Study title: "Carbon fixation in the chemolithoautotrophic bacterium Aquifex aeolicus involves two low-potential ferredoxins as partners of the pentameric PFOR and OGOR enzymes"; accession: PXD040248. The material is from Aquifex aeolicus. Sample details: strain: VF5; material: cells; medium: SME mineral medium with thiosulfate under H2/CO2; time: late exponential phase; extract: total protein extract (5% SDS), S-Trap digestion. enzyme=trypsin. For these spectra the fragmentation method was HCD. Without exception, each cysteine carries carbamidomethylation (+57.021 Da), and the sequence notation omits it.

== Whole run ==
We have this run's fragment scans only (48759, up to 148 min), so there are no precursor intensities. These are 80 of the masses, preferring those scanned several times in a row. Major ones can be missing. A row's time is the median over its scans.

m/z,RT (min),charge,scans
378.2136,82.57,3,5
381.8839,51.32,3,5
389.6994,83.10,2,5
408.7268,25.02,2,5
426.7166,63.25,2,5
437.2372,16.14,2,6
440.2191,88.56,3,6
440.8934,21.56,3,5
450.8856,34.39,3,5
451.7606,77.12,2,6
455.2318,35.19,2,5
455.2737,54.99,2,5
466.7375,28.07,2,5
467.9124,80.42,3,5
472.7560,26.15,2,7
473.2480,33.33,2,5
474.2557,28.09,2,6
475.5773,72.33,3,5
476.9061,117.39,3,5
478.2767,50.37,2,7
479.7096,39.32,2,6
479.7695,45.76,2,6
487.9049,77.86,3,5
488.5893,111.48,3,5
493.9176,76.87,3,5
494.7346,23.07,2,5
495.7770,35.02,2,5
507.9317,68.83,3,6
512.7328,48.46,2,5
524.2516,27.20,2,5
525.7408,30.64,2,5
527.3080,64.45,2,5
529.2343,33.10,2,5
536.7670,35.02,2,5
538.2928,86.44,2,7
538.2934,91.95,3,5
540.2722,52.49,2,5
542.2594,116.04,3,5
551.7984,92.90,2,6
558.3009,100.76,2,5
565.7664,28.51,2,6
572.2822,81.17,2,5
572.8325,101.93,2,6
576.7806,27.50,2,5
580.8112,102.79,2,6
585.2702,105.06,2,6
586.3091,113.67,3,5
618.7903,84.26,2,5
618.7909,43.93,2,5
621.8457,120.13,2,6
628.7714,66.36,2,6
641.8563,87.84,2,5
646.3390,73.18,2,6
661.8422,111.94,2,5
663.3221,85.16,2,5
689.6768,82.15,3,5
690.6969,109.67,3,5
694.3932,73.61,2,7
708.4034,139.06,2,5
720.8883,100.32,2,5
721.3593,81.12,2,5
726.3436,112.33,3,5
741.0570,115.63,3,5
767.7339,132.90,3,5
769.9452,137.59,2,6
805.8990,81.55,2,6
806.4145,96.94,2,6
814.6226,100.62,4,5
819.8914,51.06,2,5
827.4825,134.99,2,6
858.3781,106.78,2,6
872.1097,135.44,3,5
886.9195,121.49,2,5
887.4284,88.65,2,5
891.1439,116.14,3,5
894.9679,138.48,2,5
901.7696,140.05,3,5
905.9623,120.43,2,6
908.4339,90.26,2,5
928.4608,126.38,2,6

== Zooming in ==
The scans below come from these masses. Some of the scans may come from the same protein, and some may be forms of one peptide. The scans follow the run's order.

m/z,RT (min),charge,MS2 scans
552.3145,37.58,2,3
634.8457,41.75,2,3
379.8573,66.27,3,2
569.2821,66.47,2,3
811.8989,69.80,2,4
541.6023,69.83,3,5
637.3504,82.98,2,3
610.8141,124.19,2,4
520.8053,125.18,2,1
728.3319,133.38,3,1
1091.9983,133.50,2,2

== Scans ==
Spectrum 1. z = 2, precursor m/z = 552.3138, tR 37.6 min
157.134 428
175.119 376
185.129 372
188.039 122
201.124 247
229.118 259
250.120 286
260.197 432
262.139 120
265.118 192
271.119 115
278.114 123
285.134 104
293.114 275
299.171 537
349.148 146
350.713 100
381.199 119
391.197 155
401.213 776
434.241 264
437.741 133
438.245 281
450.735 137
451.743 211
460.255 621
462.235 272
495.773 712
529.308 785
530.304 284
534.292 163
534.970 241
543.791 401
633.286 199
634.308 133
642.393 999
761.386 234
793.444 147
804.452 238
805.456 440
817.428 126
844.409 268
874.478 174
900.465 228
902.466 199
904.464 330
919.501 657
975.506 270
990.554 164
Leading candidate: LANYIKPER - 99%
From: Ribonucleoside-diphosphate reductase subunit alpha (nrdA, O66503)
Ion assignments: a2 157.134 | y1 175.119 | b2 185.129 | internal NY-CO 250.120 | internal NY 278.114 | b3 299.171 | internal ANY 349.148 | internal NYI 391.197 | y3 401.213 | a4 434.241 | y7-NH3++ 451.743 | y7++ 460.255 | b4 462.235 | y8++ 495.773 | y4 529.308 | y5 642.393 | y6 805.456 | y7-NH3 902.466 | y7 919.501

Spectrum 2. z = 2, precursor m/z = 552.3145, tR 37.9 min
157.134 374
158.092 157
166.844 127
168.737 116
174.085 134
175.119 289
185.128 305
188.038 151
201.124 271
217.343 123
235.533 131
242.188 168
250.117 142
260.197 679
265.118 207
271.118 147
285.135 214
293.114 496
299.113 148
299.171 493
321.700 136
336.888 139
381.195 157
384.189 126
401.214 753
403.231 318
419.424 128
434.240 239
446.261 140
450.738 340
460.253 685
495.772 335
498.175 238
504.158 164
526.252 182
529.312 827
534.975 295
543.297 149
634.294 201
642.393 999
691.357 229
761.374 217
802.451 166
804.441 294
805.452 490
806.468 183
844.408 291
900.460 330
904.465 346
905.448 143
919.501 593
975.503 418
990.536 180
Same precursor as scan 1 and at about the same time. The peaks in common include that scan's y1, y3, y4, y5, y6, y7, y7++ and y8++.
Leading candidate: LANYIKPER - 99%
From: Ribonucleoside-diphosphate reductase subunit alpha (nrdA, O66503)
Ion assignments: a2 157.134 | y1-NH3 158.092 | y1 175.119 | b2 185.128 | internal IK 242.188 | b3 299.171 | y5++ 321.700 | y3-NH3 384.189 | y3 401.214 | y6++ 403.231 | y7++ 460.253 | y8++ 495.772 | y4 529.312 | y5 642.393 | y6 805.452 | y7 919.501 | y8 990.536

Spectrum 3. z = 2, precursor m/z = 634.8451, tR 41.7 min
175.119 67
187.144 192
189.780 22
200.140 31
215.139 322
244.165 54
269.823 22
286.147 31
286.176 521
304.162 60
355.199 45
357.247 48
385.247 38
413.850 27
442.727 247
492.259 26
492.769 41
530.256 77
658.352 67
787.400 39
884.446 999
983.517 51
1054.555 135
Leading candidate: TLAVPEKPEER - 99%
From: Ribonucleoside-diphosphate reductase subunit alpha (nrdA, O66503)
Ion assignments: y1 175.119 | a2 187.144 | b2 215.139 | b3 286.176 | y2 304.162 | internal PEK 355.199 | a4 357.247 | b4 385.247 | y7++ 442.727 | y8++ 492.259 | y4 530.256 | y5 658.352 | y6 787.400 | y7 884.446 | y8 983.517 | y9 1054.555

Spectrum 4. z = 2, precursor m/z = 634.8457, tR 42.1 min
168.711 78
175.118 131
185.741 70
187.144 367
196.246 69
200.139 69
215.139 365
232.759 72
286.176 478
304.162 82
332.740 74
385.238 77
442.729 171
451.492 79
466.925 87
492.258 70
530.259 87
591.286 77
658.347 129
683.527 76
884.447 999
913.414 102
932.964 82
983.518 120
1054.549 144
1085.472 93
Same precursor as scan 3 and at about the same time. The peaks in common include scan 3's y2, y4, y5, y7, y7++, y8, y8++ and y9.
Leading candidate: TLAVPEKPEER - 99%
From: Ribonucleoside-diphosphate reductase subunit alpha (nrdA, O66503)
Ion assignments: y1 175.118 | a2 187.144 | b2 215.139 | b3 286.176 | y2 304.162 | b4 385.238 | y7++ 442.729 | y8++ 492.258 | y4 530.259 | y5 658.347 | y7 884.447 | y8 983.518 | y9 1054.549

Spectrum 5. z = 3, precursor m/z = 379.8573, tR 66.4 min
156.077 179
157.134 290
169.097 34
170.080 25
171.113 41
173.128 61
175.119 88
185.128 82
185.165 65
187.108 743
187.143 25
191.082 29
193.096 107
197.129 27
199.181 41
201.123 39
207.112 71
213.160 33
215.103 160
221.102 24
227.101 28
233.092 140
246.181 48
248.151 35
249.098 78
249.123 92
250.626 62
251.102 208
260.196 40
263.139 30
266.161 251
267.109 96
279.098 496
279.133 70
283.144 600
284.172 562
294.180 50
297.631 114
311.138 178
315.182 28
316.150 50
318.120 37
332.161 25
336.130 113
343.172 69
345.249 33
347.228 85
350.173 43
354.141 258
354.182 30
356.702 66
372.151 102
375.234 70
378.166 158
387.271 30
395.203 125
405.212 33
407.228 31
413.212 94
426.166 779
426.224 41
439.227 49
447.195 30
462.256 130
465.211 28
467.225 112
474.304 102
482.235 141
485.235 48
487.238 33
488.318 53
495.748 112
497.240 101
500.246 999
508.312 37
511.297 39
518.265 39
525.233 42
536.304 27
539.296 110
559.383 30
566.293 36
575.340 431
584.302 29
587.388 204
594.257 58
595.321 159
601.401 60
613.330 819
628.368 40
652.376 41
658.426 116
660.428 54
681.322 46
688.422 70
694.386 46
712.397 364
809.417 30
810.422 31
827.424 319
Leading candidate: FYDVLSEHK - 99%
From: Ribonucleoside-diphosphate reductase subunit alpha (nrdA, O66503)
Ion assignments: internal LS-CO 173.128 | internal VL-CO 185.165 | internal DV-CO 187.108 | internal LS 201.123 | y3++ 207.112 | internal VL 213.160 | internal DV 215.103 | internal EH-H2O 249.098 | y4++ 250.626 | internal YD-CO 251.102 | y2-H2O 266.161 | internal EH 267.109 | internal YD 279.098 | a2 283.144 | y2 284.172 | b2 311.138 | internal SEH-H2O 336.130 | internal SEH 354.141 | y6++ 356.702 | internal YDV 378.166 | y3-H2O 395.203 | y7-H2O++ 405.212 | y3 413.212 | b3 426.166 | internal LSEH 467.225 | y4-H2O 482.235 | y8-NH3++ 487.238 | y8++ 495.748 | a4 497.240 | y4 500.246 | b4 525.233 | y5-H2O 595.321 | y5 613.330 | y6-H2O 694.386 | y6 712.397 | y7-H2O 809.417 | y7-H2O isotope 810.422 | y7 827.424
Another precursor seems to contribute: VALSVLR [z=2] - b2 171.113 | y1 175.119 | y3 387.271 | y4 474.304 | y5 587.388 | y6 658.426

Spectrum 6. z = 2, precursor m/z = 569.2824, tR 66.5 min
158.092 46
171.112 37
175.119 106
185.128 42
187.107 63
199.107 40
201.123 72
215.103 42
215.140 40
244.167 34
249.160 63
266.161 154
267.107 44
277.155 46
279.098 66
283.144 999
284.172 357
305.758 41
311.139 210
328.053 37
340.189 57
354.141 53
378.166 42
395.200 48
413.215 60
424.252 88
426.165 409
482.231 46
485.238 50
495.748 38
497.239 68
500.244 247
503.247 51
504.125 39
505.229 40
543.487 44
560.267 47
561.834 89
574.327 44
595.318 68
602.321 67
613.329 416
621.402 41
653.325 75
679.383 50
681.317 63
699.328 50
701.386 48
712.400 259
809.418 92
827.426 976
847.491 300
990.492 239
The same neutral mass as scan 5, at another charge and at about the same time. Recurring here: scan 5's b3, y2, y3, y4, y5, y6, y7 and y8++.
Leading candidate: FYDVLSEHK - 99%
From: Ribonucleoside-diphosphate reductase subunit alpha (nrdA, O66503)
Ion assignments: internal DV-CO 187.107 | internal LS 201.123 | internal DV 215.103 | y2-H2O 266.161 | internal EH 267.107 | internal YD 279.098 | a2 283.144 | y2 284.172 | b2 311.139 | internal SEH 354.141 | internal YDV 378.166 | y3-H2O 395.200 | y3 413.215 | b3 426.165 | y4-H2O 482.231 | y8++ 495.748 | y4 500.244 | y5-H2O 595.318 | y5 613.329 | y6 712.400 | y7-H2O 809.418 | y7 827.426 | y8 990.492

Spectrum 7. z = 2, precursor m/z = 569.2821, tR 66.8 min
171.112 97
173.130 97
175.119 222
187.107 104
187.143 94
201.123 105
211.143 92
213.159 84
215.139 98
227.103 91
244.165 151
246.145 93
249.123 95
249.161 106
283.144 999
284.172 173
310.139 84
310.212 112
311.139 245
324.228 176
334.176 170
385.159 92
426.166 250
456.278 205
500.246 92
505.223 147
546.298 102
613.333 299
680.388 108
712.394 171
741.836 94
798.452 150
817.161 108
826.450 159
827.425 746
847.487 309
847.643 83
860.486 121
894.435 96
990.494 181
The same neutral mass as scan 5, in a different charge state and at about the same time. The peaks in common include scan 5's b2, b3, y2, y4, y5, y6 and y7.
Leading candidate: FYDVLSEHK - 99%
From: Ribonucleoside-diphosphate reductase subunit alpha (nrdA, O66503)
Ion assignments: internal LS-CO 173.130 | internal LS 201.123 | internal VL 213.159 | a2 283.144 | y2 284.172 | b2 311.139 | b3 426.166 | y4 500.246 | y5 613.333 | y6 712.394 | y7 827.425 | y8 990.494

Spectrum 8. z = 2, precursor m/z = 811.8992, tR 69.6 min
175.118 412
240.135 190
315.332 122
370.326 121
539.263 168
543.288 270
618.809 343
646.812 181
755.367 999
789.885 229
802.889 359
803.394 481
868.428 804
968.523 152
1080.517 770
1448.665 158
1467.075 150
Leading candidate: VSAERPDWTYTAAR - 90%
From: Ribonucleoside-diphosphate reductase subunit alpha (nrdA, O66503)
Ion assignments: y1 175.118 | b3-H2O 240.135 | b5 543.288 | y10++ 618.809 | b7 755.367 | parent-H2O++ 802.889 | parent-NH3++ 803.394 | y7 868.428 | y9 1080.517 | b13 1448.665

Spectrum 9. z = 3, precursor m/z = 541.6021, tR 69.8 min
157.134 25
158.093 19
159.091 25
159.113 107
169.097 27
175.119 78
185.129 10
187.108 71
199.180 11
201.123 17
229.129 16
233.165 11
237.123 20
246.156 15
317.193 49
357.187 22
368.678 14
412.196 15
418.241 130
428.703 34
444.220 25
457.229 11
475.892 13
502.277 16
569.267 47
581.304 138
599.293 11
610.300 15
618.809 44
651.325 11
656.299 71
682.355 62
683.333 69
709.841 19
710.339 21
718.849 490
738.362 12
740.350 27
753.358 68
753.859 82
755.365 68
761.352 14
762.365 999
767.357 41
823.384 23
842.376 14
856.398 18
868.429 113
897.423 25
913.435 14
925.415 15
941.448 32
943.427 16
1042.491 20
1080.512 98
Same neutral mass as scan 8, in a different charge state and at about the same time. Shared peaks include scan 8's b7, y1, y7, y9 and y10++.
Leading candidate: VSAERPDWTYTAAR - 99%
From: Ribonucleoside-diphosphate reductase subunit alpha (nrdA, O66503)
Ion assignments: y1-NH3 158.093 | imm W 159.091 | a2 159.113 | b2-H2O 169.097 | y1 175.119 | b2 187.108 | y2-NH3 229.129 | y2 246.156 | y3 317.193 | internal AER 357.187 | y4 418.241 | internal SAER 444.220 | y5 581.304 | y10-NH3++ 610.300 | y10++ 618.809 | y6 682.355 | y11++ 683.333 | y12-H2O++ 709.841 | y12-NH3++ 710.339 | y12++ 718.849 | y13-H2O++ 753.358 | y13-NH3++ 753.859 | b7 755.365 | y13++ 762.365 | y7 868.429 | b8 941.448 | b9 1042.491 | y9 1080.512

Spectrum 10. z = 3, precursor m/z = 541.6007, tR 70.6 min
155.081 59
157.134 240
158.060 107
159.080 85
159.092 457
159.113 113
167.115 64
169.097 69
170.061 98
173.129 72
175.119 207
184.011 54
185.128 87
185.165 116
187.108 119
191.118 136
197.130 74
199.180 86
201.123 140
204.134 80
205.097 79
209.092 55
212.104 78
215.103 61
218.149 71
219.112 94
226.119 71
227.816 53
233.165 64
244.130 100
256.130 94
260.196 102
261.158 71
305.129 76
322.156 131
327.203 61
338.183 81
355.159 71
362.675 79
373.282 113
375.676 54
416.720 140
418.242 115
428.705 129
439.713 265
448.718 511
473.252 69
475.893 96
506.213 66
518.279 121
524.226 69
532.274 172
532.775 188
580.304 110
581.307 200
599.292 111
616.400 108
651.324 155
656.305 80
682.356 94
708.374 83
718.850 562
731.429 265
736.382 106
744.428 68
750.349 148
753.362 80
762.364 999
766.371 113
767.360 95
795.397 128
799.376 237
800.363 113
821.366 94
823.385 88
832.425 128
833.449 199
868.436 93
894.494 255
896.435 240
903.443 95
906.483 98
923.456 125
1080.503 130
The same neutral mass as scan 8, at another charge. Recurring here: scan 8's y1, y7 and y9.
Leading candidate: VSAERPDWTYTAAR - 99%
From: Ribonucleoside-diphosphate reductase subunit alpha (nrdA, O66503)
Ion assignments: imm W 159.092 | a2 159.113 | b2-H2O 169.097 | y1 175.119 | b2 187.108 | internal TAA-H2O 226.119 | internal TAA 244.130 | y4 418.242 | y5 581.307 | y6 682.356 | y12++ 718.850 | y13-H2O++ 753.362 | y13++ 762.364 | y7 868.436 | y9 1080.503

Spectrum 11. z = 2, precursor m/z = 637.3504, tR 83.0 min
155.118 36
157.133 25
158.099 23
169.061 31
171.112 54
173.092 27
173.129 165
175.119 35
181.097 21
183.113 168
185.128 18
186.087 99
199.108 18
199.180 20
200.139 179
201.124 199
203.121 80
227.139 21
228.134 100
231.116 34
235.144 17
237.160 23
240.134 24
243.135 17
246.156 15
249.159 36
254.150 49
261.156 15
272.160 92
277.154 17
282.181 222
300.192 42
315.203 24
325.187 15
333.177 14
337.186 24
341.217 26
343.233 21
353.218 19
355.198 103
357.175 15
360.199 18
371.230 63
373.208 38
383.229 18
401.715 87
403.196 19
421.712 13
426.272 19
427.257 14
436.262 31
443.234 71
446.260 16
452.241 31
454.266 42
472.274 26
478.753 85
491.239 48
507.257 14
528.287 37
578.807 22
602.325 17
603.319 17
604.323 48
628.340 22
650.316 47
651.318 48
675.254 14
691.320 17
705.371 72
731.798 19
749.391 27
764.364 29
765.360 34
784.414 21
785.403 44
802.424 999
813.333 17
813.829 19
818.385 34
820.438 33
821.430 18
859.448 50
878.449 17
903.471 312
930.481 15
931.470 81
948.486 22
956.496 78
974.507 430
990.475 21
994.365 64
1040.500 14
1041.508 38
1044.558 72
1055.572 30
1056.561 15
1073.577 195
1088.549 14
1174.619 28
Leading candidate: VTVATPTLMNAR - 99%
From: Ribonucleoside-diphosphate reductase subunit alpha (nrdA, O66503)
Ion assignments: internal VA 171.112 | internal AT 173.092 | a2 173.129 | y1 175.119 | internal TP-H2O 181.097 | b2-H2O 183.113 | internal NA 186.087 | internal TP 199.108 | b2 201.124 | y2 246.156 | internal TVA-H2O 254.150 | internal TVA 272.160 | b3-H2O 282.181 | b3 300.192 | a4 343.233 | b4-H2O 353.218 | y3 360.199 | b4 371.230 | internal TVAT 373.208 | y7++ 401.715 | y8-H2O++ 443.234 | y8++ 452.241 | b5-H2O 454.266 | b5 472.274 | y9-H2O++ 478.753 | y4 491.239 | y10-H2O++ 528.287 | y11-H2O++ 578.807 | y5 604.323 | parent-H2O++ 628.340 | y6 705.371 | y7-H2O 784.414 | y7-NH3 785.403 | y7 802.424 | y8 903.471 | y9-H2O 956.496 | y9 974.507 | y10-H2O 1055.572 | y10 1073.577 | y11 1174.619

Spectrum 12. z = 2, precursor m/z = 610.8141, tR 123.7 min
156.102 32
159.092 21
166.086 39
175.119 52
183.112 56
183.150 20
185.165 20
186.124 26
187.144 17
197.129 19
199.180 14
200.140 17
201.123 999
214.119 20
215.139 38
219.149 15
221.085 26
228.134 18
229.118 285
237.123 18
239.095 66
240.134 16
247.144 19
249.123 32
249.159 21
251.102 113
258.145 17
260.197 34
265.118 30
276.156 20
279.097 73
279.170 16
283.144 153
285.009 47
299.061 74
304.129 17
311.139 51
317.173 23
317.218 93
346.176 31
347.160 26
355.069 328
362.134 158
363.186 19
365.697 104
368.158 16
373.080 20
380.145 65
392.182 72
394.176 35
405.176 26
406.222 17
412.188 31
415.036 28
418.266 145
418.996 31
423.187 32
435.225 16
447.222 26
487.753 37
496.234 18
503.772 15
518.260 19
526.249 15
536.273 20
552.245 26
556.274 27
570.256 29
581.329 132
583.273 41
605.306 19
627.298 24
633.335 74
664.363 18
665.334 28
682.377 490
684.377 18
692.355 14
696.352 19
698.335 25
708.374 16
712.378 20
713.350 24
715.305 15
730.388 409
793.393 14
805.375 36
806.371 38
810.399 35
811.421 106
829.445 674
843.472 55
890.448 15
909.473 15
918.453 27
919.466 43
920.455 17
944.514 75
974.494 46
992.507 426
Leading candidate: DLYFTYTGIK - 99%
From: Ribonucleoside-diphosphate reductase subunit alpha (nrdA, O66503)
Ion assignments: a2 201.123 | b2 229.118 | internal TY-CO 237.123 | internal FT 249.123 | y2 260.197 | internal TY 265.118 | internal YF-CO 283.144 | internal YF 311.139 | y3 317.218 | b3 392.182 | internal YFT-H2O 394.176 | y7-H2O++ 406.222 | internal YFT 412.188 | y4 418.266 | internal TYTG 423.187 | internal YTGI 435.225 | y8-H2O++ 487.753 | y5 581.329 | y6-H2O 664.363 | y6 682.377 | y7 829.445 | y8-H2O 974.494 | y8 992.507
Another precursor seems to contribute: DYTLPPFVDR [z=2] - y1 175.119 | b2 279.097 | b3 380.145 | y5 633.335 | y6 730.388 | y7 843.472 | y8 944.514

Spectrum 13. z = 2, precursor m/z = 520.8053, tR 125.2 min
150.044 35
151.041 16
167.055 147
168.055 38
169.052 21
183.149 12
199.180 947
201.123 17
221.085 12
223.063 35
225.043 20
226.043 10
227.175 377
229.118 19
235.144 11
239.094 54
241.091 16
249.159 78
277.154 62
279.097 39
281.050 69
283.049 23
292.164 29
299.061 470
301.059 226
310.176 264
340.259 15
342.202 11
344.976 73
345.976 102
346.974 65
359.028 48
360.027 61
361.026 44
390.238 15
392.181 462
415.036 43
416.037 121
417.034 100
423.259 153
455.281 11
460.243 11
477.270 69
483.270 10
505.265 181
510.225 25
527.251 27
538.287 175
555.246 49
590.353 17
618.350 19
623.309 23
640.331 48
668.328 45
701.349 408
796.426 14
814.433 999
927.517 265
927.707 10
Leading candidate: LLLYDLYK - 99%
From: Ribonucleoside-diphosphate reductase subunit alpha (nrdA, O66503)
Ion assignments: a2 199.180 | internal DL-CO 201.123 | b2 227.175 | internal DL 229.118 | internal LY-CO 249.159 | internal LY 277.154 | internal YD 279.097 | y2-H2O 292.164 | y2 310.176 | b3 340.259 | internal LLY 390.238 | internal LYD 392.181 | y3 423.259 | internal LLYD 505.265 | y4 538.287 | internal YDLY 555.246 | a5 590.353 | b5 618.350 | y5 701.349 | y6-H2O 796.426 | y6 814.433 | y7 927.517

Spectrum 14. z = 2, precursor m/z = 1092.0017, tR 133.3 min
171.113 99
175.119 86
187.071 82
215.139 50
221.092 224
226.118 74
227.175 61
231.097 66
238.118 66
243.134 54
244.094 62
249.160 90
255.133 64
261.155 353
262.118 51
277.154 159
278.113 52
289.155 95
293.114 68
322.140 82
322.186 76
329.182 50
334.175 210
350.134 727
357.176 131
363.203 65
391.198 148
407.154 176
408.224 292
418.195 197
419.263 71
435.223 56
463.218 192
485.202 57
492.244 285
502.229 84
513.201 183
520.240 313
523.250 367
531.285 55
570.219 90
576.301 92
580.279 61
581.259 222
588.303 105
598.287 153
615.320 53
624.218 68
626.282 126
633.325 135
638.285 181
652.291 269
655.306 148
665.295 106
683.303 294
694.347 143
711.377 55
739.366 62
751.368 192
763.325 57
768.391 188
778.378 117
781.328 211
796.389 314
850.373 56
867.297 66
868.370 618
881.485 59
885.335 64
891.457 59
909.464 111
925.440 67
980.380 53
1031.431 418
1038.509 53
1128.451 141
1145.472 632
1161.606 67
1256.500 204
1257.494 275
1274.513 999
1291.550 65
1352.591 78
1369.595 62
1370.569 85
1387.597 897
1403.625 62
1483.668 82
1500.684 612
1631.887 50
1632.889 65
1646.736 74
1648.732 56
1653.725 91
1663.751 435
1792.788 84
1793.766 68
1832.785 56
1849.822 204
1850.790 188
Leading candidate: GIYGEYLLENYSEEDFNK - 90%
From: Ribonucleoside-diphosphate reductase subunit alpha (nrdA, O66503)
Ion assignments: b2 171.113 | internal GE 187.071 | internal LE-CO 215.139 | internal YG 221.092 | internal LL 227.175 | internal LE 243.134 | internal EN 244.094 | internal IY-CO 249.160 | y2 261.155 | internal FN 262.118 | internal IY 277.154 | internal NY 278.113 | internal EY 293.114 | b3 334.175 | internal YGE 350.134 | internal LEN 357.176 | a4 363.203 | b4 391.198 | internal ENY 407.154 | y3 408.224 | internal IYGE 463.218 | a5 492.244 | b5-H2O 502.229 | internal YGEY 513.201 | b5 520.240 | y4 523.250 | y5 652.291 | a6 655.306 | b6-H2O 665.295 | b6 683.303 | y6-H2O 763.325 | a7 768.391 | b7-H2O 778.378 | y6 781.328 | b7 796.389 | y7 868.370 | b8-H2O 891.457 | b8 909.464 | y8 1031.431 | b9 1038.509 | y9-NH3 1128.451 | y9 1145.472 | y10-H2O 1256.500 | y10-NH3 1257.494 | y10 1274.513 | y11-H2O 1369.595 | y11-NH3 1370.569 | y11 1387.597 | y12-NH3 1483.668 | y12 1500.684 | y13-NH3 1646.736 | y13 1663.751 | y14 1792.788 | y15-NH3 1832.785 | y15 1849.822

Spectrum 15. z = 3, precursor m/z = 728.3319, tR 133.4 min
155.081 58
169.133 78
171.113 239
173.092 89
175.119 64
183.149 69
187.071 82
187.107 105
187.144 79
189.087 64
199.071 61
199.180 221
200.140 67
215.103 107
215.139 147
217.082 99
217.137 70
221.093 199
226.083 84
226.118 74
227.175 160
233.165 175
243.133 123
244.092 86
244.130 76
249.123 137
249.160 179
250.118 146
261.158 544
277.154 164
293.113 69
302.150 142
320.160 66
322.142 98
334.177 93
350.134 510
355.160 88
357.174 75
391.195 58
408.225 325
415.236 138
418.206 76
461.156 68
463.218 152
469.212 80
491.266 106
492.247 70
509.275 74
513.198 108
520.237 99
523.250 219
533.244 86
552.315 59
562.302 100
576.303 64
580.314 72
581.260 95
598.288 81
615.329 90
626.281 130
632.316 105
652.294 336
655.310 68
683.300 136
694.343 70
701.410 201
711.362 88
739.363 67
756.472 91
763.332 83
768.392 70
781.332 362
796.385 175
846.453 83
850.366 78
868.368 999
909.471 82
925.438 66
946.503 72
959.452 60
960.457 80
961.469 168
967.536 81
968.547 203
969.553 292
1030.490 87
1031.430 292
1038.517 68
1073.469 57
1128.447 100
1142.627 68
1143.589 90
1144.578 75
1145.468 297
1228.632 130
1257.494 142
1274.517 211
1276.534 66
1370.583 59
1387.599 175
Same neutral mass as scan 14, at another charge and at about the same time. Recurring here: that scan's y4, y5, y6, y7, y8, y9, y10 and y11.
Leading candidate: GIYGEYLLENYSEEDFNK - 99%
From: Ribonucleoside-diphosphate reductase subunit alpha (nrdA, O66503)
Ion assignments: b2 171.113 | y2-NH3 244.130 | y2 261.158 | b3 334.177 | internal YGE 350.134 | internal LEN 357.174 | b4 391.195 | y3 408.225 | internal IYGE 463.218 | a5 492.247 | internal YGEY 513.198 | b5 520.237 | y4 523.250 | y5 652.294 | a6 655.310 | b6 683.300 | y6-H2O 763.332 | a7 768.392 | y6 781.332 | b7 796.385 | y7-H2O 850.366 | y7 868.368 | b8 909.471 | y8 1031.430 | b9 1038.517 | y9-NH3 1128.447 | y9 1145.468 | y10-NH3 1257.494 | y10 1274.517 | y11-NH3 1370.583 | y11 1387.599

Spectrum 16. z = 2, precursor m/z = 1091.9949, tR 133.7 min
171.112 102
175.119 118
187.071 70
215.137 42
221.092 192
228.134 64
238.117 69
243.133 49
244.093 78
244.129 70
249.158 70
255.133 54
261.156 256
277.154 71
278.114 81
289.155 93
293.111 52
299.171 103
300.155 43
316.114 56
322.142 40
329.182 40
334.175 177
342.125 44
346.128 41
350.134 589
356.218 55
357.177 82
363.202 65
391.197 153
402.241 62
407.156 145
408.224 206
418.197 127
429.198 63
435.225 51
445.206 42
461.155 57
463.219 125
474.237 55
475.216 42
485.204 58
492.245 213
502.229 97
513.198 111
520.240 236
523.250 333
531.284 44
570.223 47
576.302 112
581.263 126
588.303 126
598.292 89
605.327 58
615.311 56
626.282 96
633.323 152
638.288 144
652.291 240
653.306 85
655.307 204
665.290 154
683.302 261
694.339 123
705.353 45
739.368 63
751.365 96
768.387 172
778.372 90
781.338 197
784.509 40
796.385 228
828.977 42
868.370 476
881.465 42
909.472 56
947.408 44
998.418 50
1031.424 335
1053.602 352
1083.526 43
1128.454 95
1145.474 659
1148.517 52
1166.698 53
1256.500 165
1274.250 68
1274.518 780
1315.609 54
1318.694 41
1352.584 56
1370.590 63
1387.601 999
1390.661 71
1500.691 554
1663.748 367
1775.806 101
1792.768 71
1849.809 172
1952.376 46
Same neutral mass as scan 15, in a different charge state and at about the same time. Shared peaks include that scan's y4, y5, y6, y7, y8, y9, y10 and y11.
Leading candidate: GIYGEYLLENYSEEDFNK - 99%
From: Ribonucleoside-diphosphate reductase subunit alpha (nrdA, O66503)
Ion assignments: b2 171.112 | internal GE 187.071 | internal LE-CO 215.137 | internal YG 221.092 | internal LE 243.133 | internal EN 244.093 | y2-NH3 244.129 | internal IY-CO 249.158 | y2 261.156 | internal IY 277.154 | internal NY 278.114 | internal EY 293.111 | b3 334.175 | internal YGE 350.134 | internal LLE 356.218 | internal LEN 357.177 | a4 363.202 | b4 391.197 | internal ENY 407.156 | y3 408.224 | internal IYGE 463.219 | a5 492.245 | b5-H2O 502.229 | internal YGEY 513.198 | b5 520.240 | y4 523.250 | y5 652.291 | a6 655.307 | b6-H2O 665.290 | b6 683.302 | a7 768.387 | b7-H2O 778.372 | y6 781.338 | b7 796.385 | y7 868.370 | b8 909.472 | y16-NH3++ 998.418 | y8 1031.424 | y9-NH3 1128.454 | y9 1145.474 | y10-H2O 1256.500 | y10 1274.518 | b11 1315.609 | y11 1387.601 | y12 1500.691 | y13 1663.748 | y15 1849.809

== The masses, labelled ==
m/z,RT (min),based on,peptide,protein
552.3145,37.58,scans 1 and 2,LANYIKPER,nrdA
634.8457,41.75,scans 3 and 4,TLAVPEKPEER,nrdA
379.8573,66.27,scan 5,FYDVLSEHK,nrdA
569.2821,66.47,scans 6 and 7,FYDVLSEHK,nrdA
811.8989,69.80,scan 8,VSAERPDWTYTAAR,nrdA
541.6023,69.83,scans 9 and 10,VSAERPDWTYTAAR,nrdA
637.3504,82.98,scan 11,VTVATPTLMNAR,nrdA
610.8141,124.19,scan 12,DLYFTYTGIK,nrdA
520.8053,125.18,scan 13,LLLYDLYK,nrdA
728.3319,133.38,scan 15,GIYGEYLLENYSEEDFNK,nrdA
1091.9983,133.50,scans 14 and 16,GIYGEYLLENYSEEDFNK,nrdA

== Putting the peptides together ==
- Scans 1, 2, 3, 4, 5, 6, 7, 8, 9, 10, 11, 12, 13, 14, 15 and 16: 8 peptides of Ribonucleoside-diphosphate reductase subunit alpha (nrdA, O66503). These scans cover residues 67-88, 124-160, 189-199 and 206-226 of its 801 residues.